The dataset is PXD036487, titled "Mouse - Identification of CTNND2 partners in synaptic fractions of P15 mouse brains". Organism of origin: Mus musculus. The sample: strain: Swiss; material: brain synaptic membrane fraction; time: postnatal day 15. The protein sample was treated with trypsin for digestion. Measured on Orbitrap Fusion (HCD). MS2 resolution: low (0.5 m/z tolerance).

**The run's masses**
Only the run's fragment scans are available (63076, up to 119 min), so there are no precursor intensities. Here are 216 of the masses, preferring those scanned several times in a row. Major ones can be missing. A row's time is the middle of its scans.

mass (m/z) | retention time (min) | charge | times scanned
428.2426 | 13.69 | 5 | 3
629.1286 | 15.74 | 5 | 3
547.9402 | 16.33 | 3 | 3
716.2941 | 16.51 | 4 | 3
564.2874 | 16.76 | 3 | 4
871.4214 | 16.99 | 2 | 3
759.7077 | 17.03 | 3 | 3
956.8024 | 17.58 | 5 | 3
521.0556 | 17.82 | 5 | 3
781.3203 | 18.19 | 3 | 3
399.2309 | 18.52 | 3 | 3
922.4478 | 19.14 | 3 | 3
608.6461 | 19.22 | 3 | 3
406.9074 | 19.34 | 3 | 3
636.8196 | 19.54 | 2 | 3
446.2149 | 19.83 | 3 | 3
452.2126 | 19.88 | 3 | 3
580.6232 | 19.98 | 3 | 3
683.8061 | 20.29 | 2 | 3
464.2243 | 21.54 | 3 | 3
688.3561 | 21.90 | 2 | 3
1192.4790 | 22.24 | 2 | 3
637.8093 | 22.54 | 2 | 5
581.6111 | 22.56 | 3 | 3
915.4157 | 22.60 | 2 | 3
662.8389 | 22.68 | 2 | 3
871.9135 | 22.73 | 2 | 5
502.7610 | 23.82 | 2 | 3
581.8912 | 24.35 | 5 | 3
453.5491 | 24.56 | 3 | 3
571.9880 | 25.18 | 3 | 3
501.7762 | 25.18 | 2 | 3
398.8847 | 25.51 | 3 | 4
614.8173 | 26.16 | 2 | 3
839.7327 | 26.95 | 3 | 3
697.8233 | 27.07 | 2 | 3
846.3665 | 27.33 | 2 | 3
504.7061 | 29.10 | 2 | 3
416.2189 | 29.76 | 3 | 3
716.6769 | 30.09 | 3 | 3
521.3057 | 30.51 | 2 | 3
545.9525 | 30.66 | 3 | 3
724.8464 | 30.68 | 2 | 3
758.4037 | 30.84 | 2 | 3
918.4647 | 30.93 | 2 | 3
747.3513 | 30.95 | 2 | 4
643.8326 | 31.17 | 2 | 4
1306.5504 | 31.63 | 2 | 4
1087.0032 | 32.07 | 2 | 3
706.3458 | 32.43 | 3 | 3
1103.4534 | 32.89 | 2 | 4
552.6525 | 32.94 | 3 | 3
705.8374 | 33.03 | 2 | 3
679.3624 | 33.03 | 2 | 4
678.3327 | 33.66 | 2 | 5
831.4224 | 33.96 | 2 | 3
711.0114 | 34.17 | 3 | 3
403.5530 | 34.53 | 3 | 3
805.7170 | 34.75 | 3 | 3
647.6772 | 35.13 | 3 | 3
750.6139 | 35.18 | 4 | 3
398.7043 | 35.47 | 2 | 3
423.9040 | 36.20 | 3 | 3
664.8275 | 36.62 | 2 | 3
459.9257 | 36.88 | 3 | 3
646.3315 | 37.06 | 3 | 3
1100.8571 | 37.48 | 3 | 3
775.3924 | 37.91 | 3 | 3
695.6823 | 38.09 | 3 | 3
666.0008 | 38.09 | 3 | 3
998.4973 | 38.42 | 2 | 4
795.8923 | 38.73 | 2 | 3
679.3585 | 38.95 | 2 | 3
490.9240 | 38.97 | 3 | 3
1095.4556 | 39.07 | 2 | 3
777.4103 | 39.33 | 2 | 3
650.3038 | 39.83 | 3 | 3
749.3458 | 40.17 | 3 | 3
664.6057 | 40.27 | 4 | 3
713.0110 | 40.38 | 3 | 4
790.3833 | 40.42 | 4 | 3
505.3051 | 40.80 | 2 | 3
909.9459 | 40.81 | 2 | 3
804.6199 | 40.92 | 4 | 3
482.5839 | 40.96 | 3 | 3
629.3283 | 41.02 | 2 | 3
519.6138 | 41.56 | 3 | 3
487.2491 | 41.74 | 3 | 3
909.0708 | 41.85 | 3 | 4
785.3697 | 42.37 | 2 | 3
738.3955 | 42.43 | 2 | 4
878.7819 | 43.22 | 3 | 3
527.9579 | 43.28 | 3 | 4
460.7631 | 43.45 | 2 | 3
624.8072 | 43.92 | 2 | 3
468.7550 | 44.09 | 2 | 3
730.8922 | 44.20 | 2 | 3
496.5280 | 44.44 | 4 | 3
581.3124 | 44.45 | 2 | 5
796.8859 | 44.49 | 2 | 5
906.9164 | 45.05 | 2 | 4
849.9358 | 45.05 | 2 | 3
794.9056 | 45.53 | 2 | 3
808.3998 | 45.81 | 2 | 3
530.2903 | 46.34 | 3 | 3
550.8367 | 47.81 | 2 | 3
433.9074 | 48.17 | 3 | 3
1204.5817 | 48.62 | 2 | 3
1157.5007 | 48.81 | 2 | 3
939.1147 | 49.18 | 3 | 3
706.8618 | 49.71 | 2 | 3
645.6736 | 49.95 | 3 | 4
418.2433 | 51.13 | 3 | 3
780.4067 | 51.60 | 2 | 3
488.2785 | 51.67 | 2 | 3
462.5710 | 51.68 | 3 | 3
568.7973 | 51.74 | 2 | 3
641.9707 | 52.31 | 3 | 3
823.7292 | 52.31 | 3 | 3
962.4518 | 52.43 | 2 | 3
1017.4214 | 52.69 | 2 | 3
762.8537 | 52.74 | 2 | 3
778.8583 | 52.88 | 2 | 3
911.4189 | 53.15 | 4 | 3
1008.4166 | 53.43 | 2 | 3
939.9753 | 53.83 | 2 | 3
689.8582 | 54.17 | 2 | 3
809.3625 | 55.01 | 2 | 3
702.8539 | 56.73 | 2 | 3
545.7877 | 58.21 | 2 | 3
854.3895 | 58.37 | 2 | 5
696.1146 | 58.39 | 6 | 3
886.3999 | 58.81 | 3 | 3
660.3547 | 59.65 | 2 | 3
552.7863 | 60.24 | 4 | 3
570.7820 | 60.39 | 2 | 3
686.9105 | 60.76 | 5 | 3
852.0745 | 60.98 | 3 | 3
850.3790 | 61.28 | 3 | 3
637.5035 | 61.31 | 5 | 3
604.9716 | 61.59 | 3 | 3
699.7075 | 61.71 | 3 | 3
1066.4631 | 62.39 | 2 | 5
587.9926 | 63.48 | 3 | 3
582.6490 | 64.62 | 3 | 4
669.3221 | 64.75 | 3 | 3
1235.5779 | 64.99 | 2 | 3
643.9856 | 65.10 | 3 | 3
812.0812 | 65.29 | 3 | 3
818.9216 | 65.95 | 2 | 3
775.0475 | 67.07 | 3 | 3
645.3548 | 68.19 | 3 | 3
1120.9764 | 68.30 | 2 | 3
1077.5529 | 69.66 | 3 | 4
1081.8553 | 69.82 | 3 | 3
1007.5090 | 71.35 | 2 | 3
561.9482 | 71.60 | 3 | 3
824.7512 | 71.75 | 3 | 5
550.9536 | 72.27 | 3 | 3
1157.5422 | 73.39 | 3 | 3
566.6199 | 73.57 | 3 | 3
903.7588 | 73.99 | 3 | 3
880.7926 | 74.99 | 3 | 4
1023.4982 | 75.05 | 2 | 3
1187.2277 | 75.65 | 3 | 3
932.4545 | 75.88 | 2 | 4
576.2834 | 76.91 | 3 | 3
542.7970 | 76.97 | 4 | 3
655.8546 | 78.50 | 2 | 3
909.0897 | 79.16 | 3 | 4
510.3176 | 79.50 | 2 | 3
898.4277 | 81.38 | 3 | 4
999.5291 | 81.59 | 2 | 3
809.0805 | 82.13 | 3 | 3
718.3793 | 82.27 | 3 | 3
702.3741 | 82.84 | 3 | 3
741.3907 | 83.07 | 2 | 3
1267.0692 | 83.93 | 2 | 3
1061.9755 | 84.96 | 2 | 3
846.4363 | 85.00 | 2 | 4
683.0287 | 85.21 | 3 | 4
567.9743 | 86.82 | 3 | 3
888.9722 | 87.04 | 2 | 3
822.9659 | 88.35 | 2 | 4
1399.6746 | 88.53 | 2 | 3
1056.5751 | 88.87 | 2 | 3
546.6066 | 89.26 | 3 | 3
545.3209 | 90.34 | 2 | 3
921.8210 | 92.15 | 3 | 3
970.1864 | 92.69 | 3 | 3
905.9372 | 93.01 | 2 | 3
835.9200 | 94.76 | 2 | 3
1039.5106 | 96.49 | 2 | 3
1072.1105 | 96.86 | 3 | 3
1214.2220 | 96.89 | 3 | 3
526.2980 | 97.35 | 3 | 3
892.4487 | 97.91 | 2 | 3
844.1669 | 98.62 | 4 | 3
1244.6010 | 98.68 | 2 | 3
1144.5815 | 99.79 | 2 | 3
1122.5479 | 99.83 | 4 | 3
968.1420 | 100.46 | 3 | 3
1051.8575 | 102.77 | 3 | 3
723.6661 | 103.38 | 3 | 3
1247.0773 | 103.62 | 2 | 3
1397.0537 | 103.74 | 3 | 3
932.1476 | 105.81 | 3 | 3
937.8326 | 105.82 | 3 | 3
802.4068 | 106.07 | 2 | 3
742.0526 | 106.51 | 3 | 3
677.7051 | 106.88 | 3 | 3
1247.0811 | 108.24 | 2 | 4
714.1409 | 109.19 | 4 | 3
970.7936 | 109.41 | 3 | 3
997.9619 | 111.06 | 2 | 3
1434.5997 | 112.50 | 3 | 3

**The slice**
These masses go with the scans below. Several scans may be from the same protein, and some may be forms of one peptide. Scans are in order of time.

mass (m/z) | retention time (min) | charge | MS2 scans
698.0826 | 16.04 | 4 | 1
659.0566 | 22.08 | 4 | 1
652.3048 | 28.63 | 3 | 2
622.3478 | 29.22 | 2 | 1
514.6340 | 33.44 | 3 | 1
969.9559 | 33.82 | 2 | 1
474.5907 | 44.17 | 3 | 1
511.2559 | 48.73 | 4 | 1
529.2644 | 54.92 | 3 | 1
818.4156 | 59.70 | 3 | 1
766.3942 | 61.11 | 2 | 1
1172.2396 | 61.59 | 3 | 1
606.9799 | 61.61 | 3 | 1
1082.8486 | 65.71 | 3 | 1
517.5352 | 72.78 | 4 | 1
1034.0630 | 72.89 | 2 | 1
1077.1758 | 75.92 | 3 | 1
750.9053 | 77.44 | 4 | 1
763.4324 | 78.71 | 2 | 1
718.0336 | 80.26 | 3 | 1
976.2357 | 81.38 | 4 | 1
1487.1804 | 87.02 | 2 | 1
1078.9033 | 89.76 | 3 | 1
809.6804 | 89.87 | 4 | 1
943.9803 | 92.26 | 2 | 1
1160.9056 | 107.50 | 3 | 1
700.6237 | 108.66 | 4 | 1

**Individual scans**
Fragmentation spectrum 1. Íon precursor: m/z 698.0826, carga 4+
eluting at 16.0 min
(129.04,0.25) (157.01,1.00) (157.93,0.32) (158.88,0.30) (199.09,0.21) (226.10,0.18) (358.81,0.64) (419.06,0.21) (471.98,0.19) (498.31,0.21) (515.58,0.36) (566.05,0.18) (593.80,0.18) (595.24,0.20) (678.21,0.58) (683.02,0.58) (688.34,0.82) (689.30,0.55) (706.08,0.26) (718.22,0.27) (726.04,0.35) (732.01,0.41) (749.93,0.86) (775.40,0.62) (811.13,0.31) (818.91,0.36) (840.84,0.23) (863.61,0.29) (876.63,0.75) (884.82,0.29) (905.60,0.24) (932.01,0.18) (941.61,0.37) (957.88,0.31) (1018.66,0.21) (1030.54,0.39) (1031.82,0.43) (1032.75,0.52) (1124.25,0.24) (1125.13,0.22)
Proposed peptide: AENEVPSPASSHHSSNQPASLTEEKR (weak)
Source protein: Membrane-associated guanylate kinase, WW and PDZ domain-containing protein 1 (Magi1, Q6RHR9), if the peptide is right
Ion assignments: 157.01 y(1)-H2O; 688.34 y(19)+++; 749.93 y(21)+++; 775.40 y(6); 1030.54 y(9); 1031.82 y(19)++; 1124.25 y(21)++

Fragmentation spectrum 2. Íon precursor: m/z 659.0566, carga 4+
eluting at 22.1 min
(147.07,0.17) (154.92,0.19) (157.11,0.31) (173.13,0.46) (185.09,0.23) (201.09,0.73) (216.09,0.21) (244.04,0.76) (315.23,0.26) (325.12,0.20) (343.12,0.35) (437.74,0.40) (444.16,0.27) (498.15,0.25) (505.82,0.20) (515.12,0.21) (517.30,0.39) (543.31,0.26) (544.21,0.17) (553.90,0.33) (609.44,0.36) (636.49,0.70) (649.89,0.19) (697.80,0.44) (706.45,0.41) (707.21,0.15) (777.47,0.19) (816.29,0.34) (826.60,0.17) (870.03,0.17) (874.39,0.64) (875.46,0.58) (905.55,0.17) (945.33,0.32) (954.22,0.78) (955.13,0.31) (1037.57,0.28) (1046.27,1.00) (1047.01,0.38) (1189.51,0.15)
Proposed peptide: AENEVPSPASSHHSSNQPASLTEEK (very strong)
Source protein: Membrane-associated guanylate kinase, WW and PDZ domain-containing protein 1 (Magi1, Q6RHR9)
Ion assignments: 147.07 y(1); 173.13 a(2); 201.09 b(2); 315.23 b(3); 437.74 y(8)++; 444.16 b(4); 543.31 b(5); 636.49 y(18)+++; 697.80 y(20)+++; 706.45 y(6); 777.47 y(7); 816.29 b(16)++; 826.60 y(15)++; 870.03 y(16)++; 874.39 y(8); 905.55 y(17)++; 954.22 y(18)++; 1046.27 y(20)++; 1189.51 b(12)-NH3

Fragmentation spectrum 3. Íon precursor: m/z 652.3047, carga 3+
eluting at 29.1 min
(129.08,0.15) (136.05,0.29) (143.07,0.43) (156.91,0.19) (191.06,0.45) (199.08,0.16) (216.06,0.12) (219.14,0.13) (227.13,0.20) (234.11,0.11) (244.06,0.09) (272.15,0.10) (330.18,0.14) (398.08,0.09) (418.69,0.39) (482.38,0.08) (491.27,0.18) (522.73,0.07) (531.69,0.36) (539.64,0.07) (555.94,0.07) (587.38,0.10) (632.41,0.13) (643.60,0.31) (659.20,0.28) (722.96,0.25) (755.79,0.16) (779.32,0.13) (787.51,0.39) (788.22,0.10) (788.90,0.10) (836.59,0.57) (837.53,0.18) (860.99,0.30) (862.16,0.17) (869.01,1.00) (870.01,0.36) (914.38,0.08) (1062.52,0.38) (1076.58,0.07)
Proposed peptide: SMYENRPM[+15.9949]SPSPASGLSK (strong)
Source protein: Membrane-associated guanylate kinase, WW and PDZ domain-containing protein 1 (Magi1, Q6RHR9)
Ion assignments: 129.08 y(1)-H2O; 136.05 imm. Y; 191.06 a(2); 216.06 y(2)-H2O; 219.14 b(2); 234.11 y(2); 330.18 y(3)-NH3 or y(7)++; 482.38 y(14)+++; 491.27 y(5); 539.64 y(11)++; 659.20 y(7); 722.96 y(14)++; 787.51 y(15)++; 869.01 y(16)++

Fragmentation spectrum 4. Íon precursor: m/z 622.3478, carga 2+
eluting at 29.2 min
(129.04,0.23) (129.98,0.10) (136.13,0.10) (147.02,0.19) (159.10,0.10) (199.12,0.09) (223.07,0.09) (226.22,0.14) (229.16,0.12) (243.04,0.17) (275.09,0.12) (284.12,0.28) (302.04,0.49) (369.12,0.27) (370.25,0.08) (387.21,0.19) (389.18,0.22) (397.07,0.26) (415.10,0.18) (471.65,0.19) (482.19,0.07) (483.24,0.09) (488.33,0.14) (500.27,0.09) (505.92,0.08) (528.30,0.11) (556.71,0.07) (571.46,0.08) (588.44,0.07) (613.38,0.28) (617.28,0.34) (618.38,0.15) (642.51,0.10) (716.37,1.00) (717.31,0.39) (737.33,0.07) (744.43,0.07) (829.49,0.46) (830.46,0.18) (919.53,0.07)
Proposed peptide: EGDLIVEVNKK (very strong)
Source protein: Membrane-associated guanylate kinase, WW and PDZ domain-containing protein 1 (Magi1, Q6RHR9)
Ion assignments: 129.04 y(1)-H2O; 147.02 y(1); 159.10 a(2); 275.09 y(2); 284.12 b(3)-H2O; 302.04 b(3); 387.21 a(4); 389.18 y(3); 397.07 b(4)-H2O; 415.10 b(4); 471.65 y(8)++; 488.33 y(4); 528.30 b(5); 613.38 precursor-H2O++; 617.28 y(5); 618.38 y(5) isotope; 716.37 y(6); 717.31 y(6) isotope; 829.49 y(7); 830.46 y(7) isotope

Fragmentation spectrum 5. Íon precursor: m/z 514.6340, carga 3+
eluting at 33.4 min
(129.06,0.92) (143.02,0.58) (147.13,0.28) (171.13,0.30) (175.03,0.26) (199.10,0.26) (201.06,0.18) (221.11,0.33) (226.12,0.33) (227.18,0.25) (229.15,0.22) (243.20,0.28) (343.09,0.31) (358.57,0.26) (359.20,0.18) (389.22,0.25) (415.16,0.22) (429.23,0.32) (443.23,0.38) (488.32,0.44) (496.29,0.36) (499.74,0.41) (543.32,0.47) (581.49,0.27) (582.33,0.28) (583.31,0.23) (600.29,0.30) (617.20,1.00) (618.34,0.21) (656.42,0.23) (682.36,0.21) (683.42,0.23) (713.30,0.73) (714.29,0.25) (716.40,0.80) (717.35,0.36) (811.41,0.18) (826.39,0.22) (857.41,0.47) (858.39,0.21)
Compared with scan 4, the neutral mass is about 298.20 Da heavier. Shared peaks include that scan's y(1), y(3), y(4), y(5) and y(6). Moved by the same mass: that scan's b(3) to 600.29 (b(6) here), b(4) to 713.30 (b(7) here), b(5) to 826.39 (b(8) here).
Proposed peptide: GLKEGDLIVEVNKK (very strong)
Source protein: Membrane-associated guanylate kinase, WW and PDZ domain-containing protein 1 (Magi1, Q6RHR9)
Ion assignments: 129.06 y(1)-H2O; 143.02 a(2); 147.13 y(1); 171.13 b(2); 243.20 b(5)++; 389.22 y(3); 415.16 y(7)++; 488.32 y(4); 582.33 b(6)-H2O; 600.29 b(6); 617.20 y(5); 618.34 y(5) isotope; 713.30 b(7); 714.29 b(7) isotope; 716.40 y(6); 717.35 y(6) isotope; 826.39 b(8)

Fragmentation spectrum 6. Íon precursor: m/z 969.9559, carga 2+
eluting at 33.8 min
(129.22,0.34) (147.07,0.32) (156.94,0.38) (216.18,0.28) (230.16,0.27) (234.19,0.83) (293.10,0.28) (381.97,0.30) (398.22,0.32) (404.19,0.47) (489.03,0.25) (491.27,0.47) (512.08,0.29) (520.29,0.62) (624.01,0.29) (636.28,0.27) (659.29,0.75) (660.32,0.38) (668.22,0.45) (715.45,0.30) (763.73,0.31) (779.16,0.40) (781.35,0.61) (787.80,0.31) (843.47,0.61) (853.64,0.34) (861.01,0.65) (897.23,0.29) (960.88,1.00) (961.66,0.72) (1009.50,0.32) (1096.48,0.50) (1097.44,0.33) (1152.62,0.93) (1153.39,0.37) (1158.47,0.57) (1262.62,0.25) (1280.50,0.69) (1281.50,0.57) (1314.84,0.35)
Against scan 3, the neutral mass is about 16.00 Da lighter. Shared peaks include that scan's y(2), y(5) and y(7). Shifted by that mass, divided by the ion's charge: that scan's y(16)++ to 861.01.
Proposed peptide: SMYENRPMSPSPASGLSK (very strong)
Source protein: Membrane-associated guanylate kinase, WW and PDZ domain-containing protein 1 (Magi1, Q6RHR9)
Ion assignments: 129.22 y(1)-H2O; 147.07 y(1); 216.18 y(2)-H2O; 234.19 y(2); 381.97 b(3); 404.19 y(4); 491.27 y(5); 659.29 y(7); 660.32 y(7) isotope; 781.35 b(6); 843.47 y(9); 853.64 b(16)++; 861.01 y(16)++; 897.23 b(17)++; 960.88 precursor-H2O++; 1009.50 b(8); 1096.48 b(9); 1097.44 b(9) isotope; 1158.47 y(12); 1262.62 b(11)-H2O; 1280.50 b(11); 1281.50 b(11) isotope; 1314.84 y(13)

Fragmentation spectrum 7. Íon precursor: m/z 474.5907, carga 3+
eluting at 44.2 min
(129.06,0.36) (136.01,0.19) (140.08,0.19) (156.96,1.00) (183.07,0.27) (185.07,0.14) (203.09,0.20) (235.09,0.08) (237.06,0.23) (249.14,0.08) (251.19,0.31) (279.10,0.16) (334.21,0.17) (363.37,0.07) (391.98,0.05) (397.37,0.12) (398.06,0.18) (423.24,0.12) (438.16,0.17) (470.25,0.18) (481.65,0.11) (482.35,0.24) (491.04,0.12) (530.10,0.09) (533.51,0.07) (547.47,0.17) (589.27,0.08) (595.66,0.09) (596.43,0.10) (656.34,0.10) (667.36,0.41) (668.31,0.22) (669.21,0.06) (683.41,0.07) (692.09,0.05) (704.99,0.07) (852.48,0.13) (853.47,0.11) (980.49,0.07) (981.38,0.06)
Proposed peptide: ETPLQGKPFFTR picked at isotope +1 (very strong)
Source protein: Membrane-associated guanylate kinase, WW and PDZ domain-containing protein 1 (Magi1, Q6RHR9)
Ion assignments: 156.96 y(1)-H2O; 203.09 a(2); 334.21 y(5)++; 423.24 y(3); 491.04 y(8)++ or b(9)-H2O++; 547.47 y(9)++; 595.66 y(10)++; 667.36 y(5); 668.31 y(5) isotope; 852.48 y(7)

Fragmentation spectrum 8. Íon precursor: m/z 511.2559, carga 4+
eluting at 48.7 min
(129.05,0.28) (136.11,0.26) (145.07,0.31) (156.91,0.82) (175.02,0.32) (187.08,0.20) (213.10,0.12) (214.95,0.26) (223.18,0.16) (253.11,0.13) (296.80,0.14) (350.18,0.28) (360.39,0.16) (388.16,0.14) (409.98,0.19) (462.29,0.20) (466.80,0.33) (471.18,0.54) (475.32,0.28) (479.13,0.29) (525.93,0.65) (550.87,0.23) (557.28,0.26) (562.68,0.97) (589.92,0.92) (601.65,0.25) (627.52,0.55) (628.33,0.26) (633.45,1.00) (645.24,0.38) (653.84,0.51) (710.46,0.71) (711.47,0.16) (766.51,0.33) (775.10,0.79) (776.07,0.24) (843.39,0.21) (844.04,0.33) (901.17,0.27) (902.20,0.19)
Proposed peptide: GSPDHELQQTIRDNLYR (very strong)
Source protein: Membrane-associated guanylate kinase, WW and PDZ domain-containing protein 1 (Magi1, Q6RHR9)
Ion assignments: 136.11 imm. Y; 145.07 b(2); 175.02 y(1); 475.32 y(7)++; 525.93 y(8)++; 562.68 y(13)+++; 589.92 y(9)++; 633.45 y(15)+++; 653.84 y(10)++; 710.46 y(11)++; 775.10 y(12)++; 843.39 y(13)++; 901.17 y(14)++

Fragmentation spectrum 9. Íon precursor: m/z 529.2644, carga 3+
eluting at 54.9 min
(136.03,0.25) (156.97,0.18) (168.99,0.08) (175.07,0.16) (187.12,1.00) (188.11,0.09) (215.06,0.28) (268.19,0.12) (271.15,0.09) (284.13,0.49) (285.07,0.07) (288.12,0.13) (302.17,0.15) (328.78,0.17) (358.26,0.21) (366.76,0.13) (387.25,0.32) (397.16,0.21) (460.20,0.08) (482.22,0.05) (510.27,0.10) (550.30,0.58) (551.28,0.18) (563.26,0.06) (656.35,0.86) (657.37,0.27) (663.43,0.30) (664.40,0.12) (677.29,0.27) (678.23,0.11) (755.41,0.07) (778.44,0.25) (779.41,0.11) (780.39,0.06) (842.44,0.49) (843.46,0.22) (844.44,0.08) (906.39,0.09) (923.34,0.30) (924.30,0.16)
Proposed peptide: GGREYNMDLYVLR (very strong)
Source protein: Membrane-associated guanylate kinase, WW and PDZ domain-containing protein 1 (Magi1, Q6RHR9)
Ion assignments: 136.03 imm. Y; 175.07 y(1); 271.15 b(3); 288.12 y(2); 387.25 y(3); 550.30 y(4); 551.28 y(4) isotope; 563.26 b(5); 663.43 y(5); 664.40 y(5) isotope; 677.29 b(6); 678.23 b(6) isotope; 778.44 y(6); 779.41 y(6) isotope; 923.34 b(8); 924.30 b(8) isotope

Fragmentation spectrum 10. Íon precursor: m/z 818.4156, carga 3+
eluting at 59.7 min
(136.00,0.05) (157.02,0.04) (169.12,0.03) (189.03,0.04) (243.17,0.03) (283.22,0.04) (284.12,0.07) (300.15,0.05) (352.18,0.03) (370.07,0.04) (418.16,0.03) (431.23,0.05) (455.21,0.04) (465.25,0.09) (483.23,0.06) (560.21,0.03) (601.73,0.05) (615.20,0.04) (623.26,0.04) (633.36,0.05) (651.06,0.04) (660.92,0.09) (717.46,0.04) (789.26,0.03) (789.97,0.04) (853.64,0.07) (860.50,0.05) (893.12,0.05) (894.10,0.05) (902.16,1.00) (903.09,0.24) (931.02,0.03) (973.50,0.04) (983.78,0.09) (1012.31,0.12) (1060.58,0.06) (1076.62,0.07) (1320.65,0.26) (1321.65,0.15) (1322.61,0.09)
Proposed peptide: TSLEGYPAGGSLPYSIQTAEKQR (very strong)
Source protein: Tyrosyl-DNA phosphodiesterase 1 (Tdp1, Q8BJ37)
Ion assignments: 136.00 imm. Y; 157.02 y(1)-H2O; 189.03 b(2); 284.12 b(3)-H2O; 560.21 y(4); 623.26 a(6); 633.36 b(6)-H2O; 660.92 y(11)++; 717.46 y(12)++; 853.64 y(16)++; 860.50 y(7); 893.12 y(17)-H2O++; 902.16 y(17)++; 973.50 y(8); 983.78 y(18)++; 1012.31 y(19)++ or b(20)++; 1060.58 y(9); 1320.65 y(11); 1321.65 y(11) isotope

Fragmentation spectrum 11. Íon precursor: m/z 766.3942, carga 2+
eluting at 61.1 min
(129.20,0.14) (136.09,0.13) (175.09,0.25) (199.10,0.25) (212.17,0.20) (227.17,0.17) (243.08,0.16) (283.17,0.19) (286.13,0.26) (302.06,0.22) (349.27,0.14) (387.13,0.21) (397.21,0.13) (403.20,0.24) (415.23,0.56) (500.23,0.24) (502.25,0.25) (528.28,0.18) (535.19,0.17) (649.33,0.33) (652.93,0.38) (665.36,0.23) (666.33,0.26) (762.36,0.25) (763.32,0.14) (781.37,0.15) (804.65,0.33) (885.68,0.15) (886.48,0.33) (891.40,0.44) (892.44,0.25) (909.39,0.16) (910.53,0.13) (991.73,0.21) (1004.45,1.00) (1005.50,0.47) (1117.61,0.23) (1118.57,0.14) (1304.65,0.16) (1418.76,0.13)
Proposed peptide: IGDEILEINGETTK (very strong)
Source protein: Membrane-associated guanylate kinase, WW and PDZ domain-containing protein 1 (Magi1, Q6RHR9)
Ion assignments: 129.20 y(1)-H2O; 286.13 b(3); 349.27 y(3); 387.13 a(4); 397.21 b(4)-H2O; 415.23 b(4); 500.23 a(5); 528.28 b(5); 535.19 y(5); 649.33 y(6); 762.36 y(7); 763.32 y(7) isotope; 891.40 y(8); 892.44 y(8) isotope; 1004.45 y(9); 1005.50 y(9) isotope; 1117.61 y(10); 1118.57 y(10) isotope; 1418.76 y(13)

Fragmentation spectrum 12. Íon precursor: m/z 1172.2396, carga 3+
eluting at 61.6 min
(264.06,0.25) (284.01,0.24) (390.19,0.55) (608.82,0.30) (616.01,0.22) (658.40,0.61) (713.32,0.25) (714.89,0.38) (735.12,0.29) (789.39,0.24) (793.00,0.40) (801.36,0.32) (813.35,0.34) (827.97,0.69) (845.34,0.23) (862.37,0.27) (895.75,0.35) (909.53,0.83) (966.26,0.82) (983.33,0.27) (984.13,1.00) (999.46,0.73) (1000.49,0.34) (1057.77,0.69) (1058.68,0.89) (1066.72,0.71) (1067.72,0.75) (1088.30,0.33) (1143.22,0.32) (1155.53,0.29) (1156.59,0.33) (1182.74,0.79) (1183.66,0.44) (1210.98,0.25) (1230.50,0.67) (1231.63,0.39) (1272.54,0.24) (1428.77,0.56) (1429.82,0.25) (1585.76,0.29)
Proposed peptide: SLHTASPSHGIQVLPEYLPADAPAPDQTDSSGQK (weak)
Source protein: Membrane-associated guanylate kinase, WW and PDZ domain-containing protein 1 (Magi1, Q6RHR9), if the peptide is right
Ion assignments: 608.82 b(12)++; 616.01 y(12)++; 658.40 b(13)++; 714.89 b(14)++; 793.00 y(16)++; 827.97 b(16)++; 909.53 b(17)++; 966.26 b(18)++; 1088.30 b(11); 1143.22 b(22)++; 1182.74 b(23)-H2O++; 1230.50 y(12); 1231.63 y(12) isotope; 1428.77 b(14); 1429.82 b(14) isotope

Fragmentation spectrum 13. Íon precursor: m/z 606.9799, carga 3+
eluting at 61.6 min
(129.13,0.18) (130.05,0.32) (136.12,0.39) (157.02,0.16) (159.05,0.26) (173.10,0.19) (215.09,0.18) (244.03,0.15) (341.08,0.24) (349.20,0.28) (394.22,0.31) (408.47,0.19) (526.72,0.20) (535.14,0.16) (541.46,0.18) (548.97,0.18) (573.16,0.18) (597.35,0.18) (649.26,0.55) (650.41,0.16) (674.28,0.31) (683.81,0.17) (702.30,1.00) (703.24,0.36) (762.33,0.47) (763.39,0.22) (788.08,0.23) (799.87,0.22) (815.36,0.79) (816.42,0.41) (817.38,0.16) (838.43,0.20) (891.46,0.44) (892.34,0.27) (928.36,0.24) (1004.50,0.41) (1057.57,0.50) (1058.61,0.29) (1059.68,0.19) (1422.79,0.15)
Against scan 11, the neutral mass is about 287.14 Da heavier. The peaks in common include scan 11's y(3), y(5), y(6), y(7), y(8) and y(9). Shifted by that mass: scan 11's b(3) to 573.16 (b(5) here), b(4) to 702.30 (b(6) here), b(5) to 815.36 (b(7) here).
Proposed peptide: MRIGDEILEINGETTK (very strong)
Source protein: Membrane-associated guanylate kinase, WW and PDZ domain-containing protein 1 (Magi1, Q6RHR9)
Ion assignments: 129.13 y(1)-H2O; 130.05 y(1)-NH3; 349.20 y(3); 408.47 b(7)++; 535.14 y(5); 573.16 b(5); 649.26 y(6); 650.41 y(6) isotope; 674.28 a(6); 702.30 b(6); 703.24 b(6) isotope; 762.33 y(7); 763.39 y(7) isotope; 815.36 b(7); 816.42 b(7) isotope; 891.46 y(8); 892.34 y(8) isotope; 928.36 b(8); 1004.50 y(9); 1057.57 b(9); 1058.61 b(9) isotope

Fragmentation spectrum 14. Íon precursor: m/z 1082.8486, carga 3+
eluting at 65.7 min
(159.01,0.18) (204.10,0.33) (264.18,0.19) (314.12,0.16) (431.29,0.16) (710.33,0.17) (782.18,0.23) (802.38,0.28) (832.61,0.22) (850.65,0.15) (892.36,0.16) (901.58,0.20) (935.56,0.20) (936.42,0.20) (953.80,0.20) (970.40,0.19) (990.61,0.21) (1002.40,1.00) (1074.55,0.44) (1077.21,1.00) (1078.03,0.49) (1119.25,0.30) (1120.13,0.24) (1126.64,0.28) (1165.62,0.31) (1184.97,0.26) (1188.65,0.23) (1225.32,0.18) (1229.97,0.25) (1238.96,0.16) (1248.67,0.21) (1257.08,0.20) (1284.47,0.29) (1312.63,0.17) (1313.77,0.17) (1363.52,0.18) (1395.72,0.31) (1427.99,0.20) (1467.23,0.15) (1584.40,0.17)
Proposed peptide: QDSQFEFKGPQAAQEQDFYTVELERGAK (strong)
Source protein: Membrane-associated guanylate kinase, WW and PDZ domain-containing protein 1 (Magi1, Q6RHR9)
Ion assignments: 314.12 b(3)-NH3; 431.29 y(4); 782.18 b(14)++; 802.38 y(7); 901.58 y(8); 1002.40 y(9); 1077.21 precursor-H2O+++; 1119.25 y(20)++; 1165.62 y(10); 1257.08 y(22)++; 1312.63 y(11); 1313.77 y(11) isotope; 1363.52 b(12)

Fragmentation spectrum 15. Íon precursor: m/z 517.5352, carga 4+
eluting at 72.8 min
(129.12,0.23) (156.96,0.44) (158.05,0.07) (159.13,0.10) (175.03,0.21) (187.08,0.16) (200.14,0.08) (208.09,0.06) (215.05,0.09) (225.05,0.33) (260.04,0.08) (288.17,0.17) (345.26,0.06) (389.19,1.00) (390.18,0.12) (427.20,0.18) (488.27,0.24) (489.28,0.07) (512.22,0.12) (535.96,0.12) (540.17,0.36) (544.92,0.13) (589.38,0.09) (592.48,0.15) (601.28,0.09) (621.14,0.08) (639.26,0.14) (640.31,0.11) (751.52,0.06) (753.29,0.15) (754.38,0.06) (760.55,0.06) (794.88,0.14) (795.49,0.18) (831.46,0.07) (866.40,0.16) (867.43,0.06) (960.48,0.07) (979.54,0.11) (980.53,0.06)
Proposed peptide: SHSDIVNLIKEAGNTVTLR (very strong)
Source protein: Membrane-associated guanylate kinase, WW and PDZ domain-containing protein 1 (Magi1, Q6RHR9)
Ion assignments: 156.96 b(3)++ or y(1)-H2O; 175.03 y(1); 225.05 b(2); 288.17 y(2); 389.19 y(3); 390.18 y(3) isotope; 427.20 b(4); 488.27 y(4); 489.28 y(4) isotope; 512.22 a(5); 535.96 y(10)-H2O++; 540.17 b(5); 544.92 y(10)++; 589.38 y(5); 592.48 y(11)-H2O++; 601.28 y(11)++; 639.26 b(6); 753.29 b(7); 754.38 b(7) isotope; 760.55 y(7); 831.46 y(8); 866.40 b(8); 867.43 b(8) isotope; 960.48 y(9); 979.54 b(9); 980.53 b(9) isotope

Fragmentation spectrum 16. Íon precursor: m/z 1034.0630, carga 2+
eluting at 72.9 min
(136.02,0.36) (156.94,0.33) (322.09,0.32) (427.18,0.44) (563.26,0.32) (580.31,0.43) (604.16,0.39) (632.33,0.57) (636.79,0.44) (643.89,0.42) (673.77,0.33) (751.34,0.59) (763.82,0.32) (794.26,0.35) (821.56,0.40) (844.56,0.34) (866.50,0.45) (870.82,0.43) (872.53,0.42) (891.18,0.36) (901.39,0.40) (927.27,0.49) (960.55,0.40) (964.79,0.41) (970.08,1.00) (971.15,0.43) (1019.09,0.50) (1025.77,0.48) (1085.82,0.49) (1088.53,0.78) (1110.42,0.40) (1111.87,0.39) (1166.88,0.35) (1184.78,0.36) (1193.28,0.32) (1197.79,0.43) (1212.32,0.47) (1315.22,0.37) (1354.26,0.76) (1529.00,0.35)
Same neutral mass as scan 15, in a different charge state and at about the same time. Shared peaks include scan 15's b(4), b(8) and y(9).
Proposed peptide: SHSDIVNLIKEAGNTVTLR (strong)
Source protein: Membrane-associated guanylate kinase, WW and PDZ domain-containing protein 1 (Magi1, Q6RHR9)
Ion assignments: 427.18 b(4); 866.50 b(8); 960.55 y(9); 1088.53 y(10)

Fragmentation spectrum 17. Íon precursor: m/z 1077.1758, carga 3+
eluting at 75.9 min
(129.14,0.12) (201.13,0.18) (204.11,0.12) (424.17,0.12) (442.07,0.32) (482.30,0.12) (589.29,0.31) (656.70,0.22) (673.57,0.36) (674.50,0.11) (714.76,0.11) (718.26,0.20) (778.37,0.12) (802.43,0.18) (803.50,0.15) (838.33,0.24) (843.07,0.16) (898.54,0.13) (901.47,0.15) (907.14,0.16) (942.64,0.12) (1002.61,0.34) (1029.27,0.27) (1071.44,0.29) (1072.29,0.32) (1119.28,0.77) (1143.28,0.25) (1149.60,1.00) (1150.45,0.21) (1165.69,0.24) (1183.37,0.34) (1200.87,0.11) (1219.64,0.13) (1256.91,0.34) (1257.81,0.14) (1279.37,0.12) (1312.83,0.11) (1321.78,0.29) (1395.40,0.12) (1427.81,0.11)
Relative to scan 14, this peptide measures about 17.02 Da lighter. Shared peaks include scan 14's y(7), y(8), y(9), y(10), y(20)++ and y(22)++.
Proposed peptide: [-17.0265]-QDSQFEFKGPQAAQEQDFYTVELERGAK (very strong)
Source protein: Membrane-associated guanylate kinase, WW and PDZ domain-containing protein 1 (Magi1, Q6RHR9)
Ion assignments: 129.14 y(1)-H2O; 201.13 y(2)-NH3; 424.17 b(4)-H2O; 442.07 b(4); 589.29 b(5); 673.57 y(6); 674.50 y(6) isotope; 718.26 b(6); 778.37 y(13)++; 802.43 y(7); 838.33 y(22)+++ or b(15)++; 843.07 y(14)++; 901.47 y(8); 907.14 y(15)++; 942.64 y(16)++; 1002.61 y(9); 1071.44 precursor-H2O+++; 1119.28 y(20)++; 1165.69 y(10); 1183.37 y(21)++; 1256.91 y(22)++; 1279.37 b(22)++; 1312.83 y(11) or y(23)-NH3++; 1427.81 y(12)

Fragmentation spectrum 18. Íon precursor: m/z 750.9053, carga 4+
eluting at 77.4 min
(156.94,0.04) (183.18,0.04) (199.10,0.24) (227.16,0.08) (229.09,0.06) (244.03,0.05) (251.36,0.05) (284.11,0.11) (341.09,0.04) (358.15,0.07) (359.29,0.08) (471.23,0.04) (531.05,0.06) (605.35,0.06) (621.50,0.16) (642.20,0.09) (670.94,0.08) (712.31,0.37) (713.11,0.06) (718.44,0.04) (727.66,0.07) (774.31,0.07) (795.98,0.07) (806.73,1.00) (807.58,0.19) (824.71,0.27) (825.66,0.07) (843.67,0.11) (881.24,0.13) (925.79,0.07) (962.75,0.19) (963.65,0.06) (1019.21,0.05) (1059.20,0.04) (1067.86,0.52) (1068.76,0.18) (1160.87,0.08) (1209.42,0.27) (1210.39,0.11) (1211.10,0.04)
Proposed peptide: ILGGNEPGEPIYIGHIVPLGAADTDGRLR (very strong)
Source protein: Membrane-associated guanylate kinase, WW and PDZ domain-containing protein 1 (Magi1, Q6RHR9)
Ion assignments: 199.10 a(2); 227.16 b(2); 251.36 y(4)++; 284.11 b(3); 341.09 b(4); 359.29 y(6)++; 531.05 y(15)+++; 621.50 y(12)++; 642.20 y(18)+++; 670.94 y(13)++; 712.31 y(20)+++; 718.44 y(14)-H2O++; 727.66 y(14)++; 795.98 y(15)++; 806.73 y(23)+++; 824.71 y(16)++; 843.67 y(24)-H2O+++; 881.24 y(17)++; 925.79 y(27)+++; 962.75 y(18)++; 1019.21 y(19)++; 1067.86 y(20)++; 1160.87 y(22)++; 1209.42 y(23)++

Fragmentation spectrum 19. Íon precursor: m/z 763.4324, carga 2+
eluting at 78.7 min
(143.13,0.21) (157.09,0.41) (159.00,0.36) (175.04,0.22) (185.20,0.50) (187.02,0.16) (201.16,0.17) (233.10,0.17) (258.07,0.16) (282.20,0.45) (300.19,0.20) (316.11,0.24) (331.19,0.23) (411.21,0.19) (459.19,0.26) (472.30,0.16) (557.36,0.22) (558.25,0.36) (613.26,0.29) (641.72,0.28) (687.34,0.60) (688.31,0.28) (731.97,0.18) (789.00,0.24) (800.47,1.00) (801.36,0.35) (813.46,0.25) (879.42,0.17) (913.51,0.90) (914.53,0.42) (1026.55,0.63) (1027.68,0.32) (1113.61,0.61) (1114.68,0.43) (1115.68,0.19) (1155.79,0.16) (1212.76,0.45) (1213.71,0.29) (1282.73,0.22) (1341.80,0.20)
Proposed peptide: LAEGELLLEVQGVR (very strong)
Source protein: Membrane-associated guanylate kinase, WW and PDZ domain-containing protein 1 (Magi1, Q6RHR9)
Ion assignments: 157.09 a(2) or y(1)-H2O; 175.04 y(1); 185.20 b(2); 331.19 y(3); 459.19 y(4); 472.30 a(5); 558.25 y(5); 613.26 b(6); 687.34 y(6); 688.31 y(6) isotope; 800.47 y(7); 801.36 y(7) isotope; 913.51 y(8); 914.53 y(8) isotope; 1026.55 y(9); 1027.68 y(9) isotope; 1155.79 y(10); 1212.76 y(11); 1213.71 y(11) isotope; 1341.80 y(12)

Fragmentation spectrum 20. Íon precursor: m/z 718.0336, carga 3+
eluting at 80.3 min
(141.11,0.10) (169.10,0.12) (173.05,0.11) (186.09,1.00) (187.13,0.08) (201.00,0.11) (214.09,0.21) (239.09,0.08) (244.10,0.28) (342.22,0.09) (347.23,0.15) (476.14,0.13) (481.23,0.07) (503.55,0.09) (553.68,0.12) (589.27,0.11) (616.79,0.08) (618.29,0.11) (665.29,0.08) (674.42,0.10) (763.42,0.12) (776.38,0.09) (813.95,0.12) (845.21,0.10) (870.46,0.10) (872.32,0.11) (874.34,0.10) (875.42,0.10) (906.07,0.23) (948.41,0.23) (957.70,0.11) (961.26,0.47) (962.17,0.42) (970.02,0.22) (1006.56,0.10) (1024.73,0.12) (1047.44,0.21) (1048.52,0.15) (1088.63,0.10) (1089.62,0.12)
Proposed peptide: NVQALTHNQVVDMLIECPK (very strong)
Source protein: Membrane-associated guanylate kinase, WW and PDZ domain-containing protein 1 (Magi1, Q6RHR9)
Ion assignments: 186.09 a(2); 214.09 b(2); 244.10 y(2); 342.22 b(3); 347.23 y(3); 476.14 y(4); 553.68 b(10)++; 589.27 y(5); 763.42 y(13)++; 813.95 y(14)++; 870.46 y(15)++; 906.07 y(16)++; 948.41 y(8); 970.02 y(17)++; 1006.56 b(9); 1047.44 y(9); 1048.52 y(9) isotope

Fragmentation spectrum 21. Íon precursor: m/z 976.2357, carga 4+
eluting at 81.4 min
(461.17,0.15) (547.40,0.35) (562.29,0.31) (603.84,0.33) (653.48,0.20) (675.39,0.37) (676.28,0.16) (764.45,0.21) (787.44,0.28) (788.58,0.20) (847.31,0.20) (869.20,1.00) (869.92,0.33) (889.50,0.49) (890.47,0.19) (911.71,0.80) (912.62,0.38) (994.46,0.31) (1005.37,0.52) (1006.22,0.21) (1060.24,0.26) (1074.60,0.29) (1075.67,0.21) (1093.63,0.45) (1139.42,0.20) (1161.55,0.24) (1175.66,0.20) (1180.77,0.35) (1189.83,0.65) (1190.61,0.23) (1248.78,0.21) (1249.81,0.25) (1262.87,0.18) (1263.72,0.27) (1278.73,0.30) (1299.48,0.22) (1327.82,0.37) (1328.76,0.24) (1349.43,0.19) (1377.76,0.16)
Proposed peptide: RGENEGFGFVIVSSVSRPEAGTTFESSNATLLTNAEK (very strong)
Source protein: a variant or close relative of Membrane-associated guanylate kinase, WW and PDZ domain-containing protein 1 (Magi1, Q6RHR9)
Ion assignments: 461.17 y(4); 547.40 b(10)++; 562.29 y(5); 603.84 b(11)++; 653.48 b(12)++; 675.39 y(6); 676.28 y(6) isotope; 847.31 b(8); 889.50 y(8); 890.47 y(8) isotope; 911.71 b(17)++; 994.46 b(9); 1005.37 b(29)+++; 1060.24 b(20)++; 1074.60 y(10); 1075.67 y(10) isotope; 1093.63 b(10); 1139.42 b(22)++; 1161.55 y(11); 1180.77 b(23)-H2O++; 1189.83 b(23)++; 1248.78 y(12); 1299.48 y(25)++; 1327.82 b(25)++; 1377.76 y(13)

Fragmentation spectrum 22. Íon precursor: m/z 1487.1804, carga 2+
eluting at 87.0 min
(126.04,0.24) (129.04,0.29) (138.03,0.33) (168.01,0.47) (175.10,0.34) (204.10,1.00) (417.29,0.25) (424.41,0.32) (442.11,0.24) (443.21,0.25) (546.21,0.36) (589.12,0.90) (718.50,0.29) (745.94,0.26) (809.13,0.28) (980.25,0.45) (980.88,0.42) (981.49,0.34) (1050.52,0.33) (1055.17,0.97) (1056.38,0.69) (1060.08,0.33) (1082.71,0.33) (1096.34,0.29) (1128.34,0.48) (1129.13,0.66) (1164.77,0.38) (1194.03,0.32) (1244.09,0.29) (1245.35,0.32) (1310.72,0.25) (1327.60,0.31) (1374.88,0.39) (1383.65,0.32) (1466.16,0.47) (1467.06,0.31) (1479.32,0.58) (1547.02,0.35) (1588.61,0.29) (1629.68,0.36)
Relative to scan 17, the neutral mass is about 256.16 Da lighter. Shared peaks include that scan's b(4) and b(5). Moved by the same mass, divided by the ion's charge: scan 17's y(6) to 417.29 (y(3) here), y(7) to 546.21 (y(4) here), y(21)++ to 1055.17 (y(18)++ here), y(22)++ to 1128.34 (y(19)++ here).
Proposed peptide: [-17.0265]-QDSQFEFKGPQAAQEQDFYTVELER (strong)
Source protein: Membrane-associated guanylate kinase, WW and PDZ domain-containing protein 1 (Magi1, Q6RHR9)
Ion assignments: 175.10 y(1); 417.29 y(3); 442.11 b(4); 546.21 y(4); 589.12 b(5); 1050.52 b(9); 1055.17 y(18)++; 1128.34 y(19)++

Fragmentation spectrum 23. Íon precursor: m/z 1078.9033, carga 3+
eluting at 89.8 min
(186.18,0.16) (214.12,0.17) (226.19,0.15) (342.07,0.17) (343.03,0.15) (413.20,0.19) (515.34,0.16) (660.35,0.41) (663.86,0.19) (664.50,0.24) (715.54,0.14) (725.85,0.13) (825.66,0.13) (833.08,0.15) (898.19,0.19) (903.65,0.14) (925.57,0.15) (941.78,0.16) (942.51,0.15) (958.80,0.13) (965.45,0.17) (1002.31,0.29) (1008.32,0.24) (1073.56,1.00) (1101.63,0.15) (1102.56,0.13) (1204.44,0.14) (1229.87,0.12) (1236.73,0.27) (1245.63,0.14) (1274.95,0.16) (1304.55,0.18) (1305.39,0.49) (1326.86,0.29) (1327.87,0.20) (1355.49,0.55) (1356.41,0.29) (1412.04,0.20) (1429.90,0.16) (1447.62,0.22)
Compared with scan 20, this peptide measures about 1082.61 Da heavier. Recurring here: that scan's b(2) and b(3). Moved by the same mass, divided by the ion's charge: scan 20's y(2) to 1326.86 (y(12) here), y(3) to 1429.90 (y(13) here), y(14)++ to 1355.49 (y(24)++ here), y(15)++ to 1412.04 (y(25)++ here), y(16)++ to 1447.62 (y(26)++ here).
Proposed peptide: NVQALTHNQVVDMLIECPKGSEVTLLVQR (strong)
Source protein: Membrane-associated guanylate kinase, WW and PDZ domain-containing protein 1 (Magi1, Q6RHR9)
Ion assignments: 186.18 a(2); 214.12 b(2); 342.07 b(3); 413.20 b(4); 515.34 y(4); 660.35 b(12)++; 663.86 y(12)++; 715.54 y(13)++; 725.85 b(13)++; 903.65 b(16)++; 941.78 y(25)+++; 958.80 y(17)++; 965.45 y(26)+++; 1101.63 y(10); 1102.56 y(10) isotope; 1204.44 b(22)++ or b(11); 1229.87 y(11); 1304.55 b(24)++ or y(23)++; 1326.86 y(12); 1327.87 y(12) isotope; 1355.49 y(24)++; 1412.04 y(25)++; 1429.90 y(13); 1447.62 y(26)++

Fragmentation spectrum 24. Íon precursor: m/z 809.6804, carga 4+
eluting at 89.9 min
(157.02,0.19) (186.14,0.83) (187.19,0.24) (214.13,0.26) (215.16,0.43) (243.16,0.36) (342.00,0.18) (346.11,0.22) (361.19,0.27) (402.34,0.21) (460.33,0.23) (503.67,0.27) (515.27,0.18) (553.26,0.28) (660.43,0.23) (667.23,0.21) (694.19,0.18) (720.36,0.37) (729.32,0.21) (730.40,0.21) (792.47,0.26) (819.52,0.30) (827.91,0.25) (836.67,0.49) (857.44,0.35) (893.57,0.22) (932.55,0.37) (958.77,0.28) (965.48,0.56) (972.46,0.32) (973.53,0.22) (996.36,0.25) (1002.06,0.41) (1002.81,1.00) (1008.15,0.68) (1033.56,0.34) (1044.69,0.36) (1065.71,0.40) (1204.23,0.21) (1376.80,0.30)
Proposed peptide: NVQALTHNQVVDMLIECPKGSEVTLLVQR picked at isotope +1 (strong)
Source protein: Membrane-associated guanylate kinase, WW and PDZ domain-containing protein 1 (Magi1, Q6RHR9)
Ion assignments: 157.02 y(1)-H2O; 186.14 a(2); 214.13 b(2); 342.00 b(3); 402.34 y(3); 503.67 b(9)++; 515.27 y(4); 553.26 b(10)++; 660.43 b(12)++; 729.32 y(6); 827.91 y(15)-NH3++ or y(15)-H2O++; 836.67 y(15)++; 958.77 y(17)++; 965.48 y(26)+++; 1008.15 y(27)+++; 1044.69 y(9); 1065.71 y(19)++; 1204.23 b(22)++

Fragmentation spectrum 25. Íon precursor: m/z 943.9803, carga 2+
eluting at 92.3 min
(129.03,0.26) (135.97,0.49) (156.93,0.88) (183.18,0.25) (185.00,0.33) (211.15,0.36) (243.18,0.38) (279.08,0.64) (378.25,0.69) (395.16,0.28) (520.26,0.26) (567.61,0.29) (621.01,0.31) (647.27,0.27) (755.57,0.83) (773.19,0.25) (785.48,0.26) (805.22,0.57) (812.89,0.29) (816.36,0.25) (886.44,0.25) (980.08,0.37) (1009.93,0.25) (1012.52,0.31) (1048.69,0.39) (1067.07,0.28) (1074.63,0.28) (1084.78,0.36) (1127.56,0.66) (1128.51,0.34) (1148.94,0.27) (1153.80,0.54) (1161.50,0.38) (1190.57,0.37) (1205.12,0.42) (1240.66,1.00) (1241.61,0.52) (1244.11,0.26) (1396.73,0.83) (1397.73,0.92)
Proposed peptide: YDVLGVIDSCKEAVTFK (strong)
Source protein: Membrane-associated guanylate kinase, WW and PDZ domain-containing protein 1 (Magi1, Q6RHR9)
Ion assignments: 129.03 y(1)-H2O; 279.08 b(2); 378.25 b(3); 395.16 y(3); 520.26 a(5); 621.01 y(11)++; 647.27 b(6); 755.57 y(14)++; 805.22 y(15)++; 1012.52 y(9); 1127.56 y(10); 1128.51 y(10) isotope; 1240.66 y(11); 1241.61 y(11) isotope; 1396.73 y(13)

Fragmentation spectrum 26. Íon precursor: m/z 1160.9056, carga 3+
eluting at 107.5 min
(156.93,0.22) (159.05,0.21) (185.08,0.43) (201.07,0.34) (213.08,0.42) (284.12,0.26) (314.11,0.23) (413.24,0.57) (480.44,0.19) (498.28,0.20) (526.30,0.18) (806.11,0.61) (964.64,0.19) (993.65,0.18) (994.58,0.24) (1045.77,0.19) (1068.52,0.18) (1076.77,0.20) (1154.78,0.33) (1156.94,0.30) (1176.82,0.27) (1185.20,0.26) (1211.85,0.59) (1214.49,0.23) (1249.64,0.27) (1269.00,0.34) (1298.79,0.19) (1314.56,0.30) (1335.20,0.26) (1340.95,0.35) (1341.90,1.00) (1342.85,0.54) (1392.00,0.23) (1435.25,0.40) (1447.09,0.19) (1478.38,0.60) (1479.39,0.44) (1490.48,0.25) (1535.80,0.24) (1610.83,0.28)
Proposed peptide: LVAEISSVFLDCLYTTDPVTQGNQMNGSPKPR (strong)
Source protein: Sphingosine-1-phosphate lyase 1 (Sgpl1, Q8R0X7)
Ion assignments: 156.93 y(1)-H2O; 185.08 a(2); 201.07 y(3)++; 213.08 b(2); 284.12 b(3); 413.24 b(4); 498.28 a(5); 526.30 b(5); 806.11 y(15)++; 964.64 y(18)++; 1045.77 y(19)++; 1176.82 b(22)++; 1211.85 y(22)++; 1249.64 a(12); 1341.90 y(24)++; 1478.38 y(27)++; 1535.80 b(14)-H2O; 1610.83 y(15)

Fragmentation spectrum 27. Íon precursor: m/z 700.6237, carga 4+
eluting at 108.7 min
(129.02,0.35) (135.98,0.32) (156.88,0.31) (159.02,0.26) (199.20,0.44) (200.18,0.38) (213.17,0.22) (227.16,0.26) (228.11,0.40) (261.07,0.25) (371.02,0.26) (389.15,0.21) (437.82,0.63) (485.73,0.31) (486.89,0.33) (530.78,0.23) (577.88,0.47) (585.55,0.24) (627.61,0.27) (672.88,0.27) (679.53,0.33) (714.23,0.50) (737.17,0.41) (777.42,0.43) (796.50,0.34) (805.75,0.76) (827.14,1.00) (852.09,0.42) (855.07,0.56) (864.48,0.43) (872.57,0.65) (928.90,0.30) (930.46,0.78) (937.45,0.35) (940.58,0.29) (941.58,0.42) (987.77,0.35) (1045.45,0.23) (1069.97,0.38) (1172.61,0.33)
Proposed peptide: PGTDLLKLKDFEPYLEILESYSTK (strong)
Source protein: Sphingosine-1-phosphate lyase 1 (Sgpl1, Q8R0X7)
Ion assignments: 129.02 y(1)-H2O; 135.98 imm. Y; 228.11 a(3); 371.02 b(4); 485.73 b(13)+++; 577.88 b(15)+++; 679.53 b(12)++; 714.23 y(6); 827.14 y(7); 930.46 b(16)++; 940.58 y(8)

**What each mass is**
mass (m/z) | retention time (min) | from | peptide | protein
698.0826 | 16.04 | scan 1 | AENEVPSPASSHHSSNQPASLTEEKR (uncertain) | Magi1, if the peptide is right
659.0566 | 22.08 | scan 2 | AENEVPSPASSHHSSNQPASLTEEK | Magi1
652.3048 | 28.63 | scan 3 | SMYENRPM[+15.9949]SPSPASGLSK | Magi1
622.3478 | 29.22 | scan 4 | EGDLIVEVNKK | Magi1
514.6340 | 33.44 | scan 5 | GLKEGDLIVEVNKK | Magi1
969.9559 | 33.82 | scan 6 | SMYENRPMSPSPASGLSK | Magi1
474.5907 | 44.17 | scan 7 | ETPLQGKPFFTR picked at isotope +1 | Magi1
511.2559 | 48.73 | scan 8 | GSPDHELQQTIRDNLYR | Magi1
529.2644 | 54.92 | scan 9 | GGREYNMDLYVLR | Magi1
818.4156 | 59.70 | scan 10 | TSLEGYPAGGSLPYSIQTAEKQR | Tdp1
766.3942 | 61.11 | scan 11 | IGDEILEINGETTK | Magi1
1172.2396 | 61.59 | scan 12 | SLHTASPSHGIQVLPEYLPADAPAPDQTDSSGQK (uncertain) | Magi1, if the peptide is right
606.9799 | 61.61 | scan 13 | MRIGDEILEINGETTK | Magi1
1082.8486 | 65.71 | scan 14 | QDSQFEFKGPQAAQEQDFYTVELERGAK | Magi1
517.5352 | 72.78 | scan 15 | SHSDIVNLIKEAGNTVTLR | Magi1
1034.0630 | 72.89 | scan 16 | SHSDIVNLIKEAGNTVTLR | Magi1
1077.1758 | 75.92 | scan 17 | [-17.0265]-QDSQFEFKGPQAAQEQDFYTVELERGAK | Magi1
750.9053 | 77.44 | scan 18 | ILGGNEPGEPIYIGHIVPLGAADTDGRLR | Magi1
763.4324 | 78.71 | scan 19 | LAEGELLLEVQGVR | Magi1
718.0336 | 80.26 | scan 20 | NVQALTHNQVVDMLIECPK | Magi1
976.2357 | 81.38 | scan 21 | RGENEGFGFVIVSSVSRPEAGTTFESSNATLLTNAEK | a variant or close relative of Magi1
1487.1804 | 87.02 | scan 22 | [-17.0265]-QDSQFEFKGPQAAQEQDFYTVELER | Magi1
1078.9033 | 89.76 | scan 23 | NVQALTHNQVVDMLIECPKGSEVTLLVQR | Magi1
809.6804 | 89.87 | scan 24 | NVQALTHNQVVDMLIECPKGSEVTLLVQR picked at isotope +1 | Magi1
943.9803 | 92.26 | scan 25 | YDVLGVIDSCKEAVTFK | Magi1
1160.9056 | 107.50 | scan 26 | LVAEISSVFLDCLYTTDPVTQGNQMNGSPKPR | Sgpl1
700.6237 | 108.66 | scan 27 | PGTDLLKLKDFEPYLEILESYSTK | Sgpl1

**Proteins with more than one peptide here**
- Scans 2, 3, 4, 5, 6, 7, 8, 9, 11, 13, 14, 15, 16, 17, 18, 19, 20, 21, 22, 23, 24 and 25: 18 peptides of Membrane-associated guanylate kinase, WW and PDZ domain-containing protein 1 (Magi1, Q6RHR9) or of its close relatives. Scans 1 and 12 may belong here too.
- Scans 26 and 27: 2 peptides of Sphingosine-1-phosphate lyase 1 (Sgpl1, Q8R0X7). These scans cover residues 2-25 and 537-568 of its 568 residues.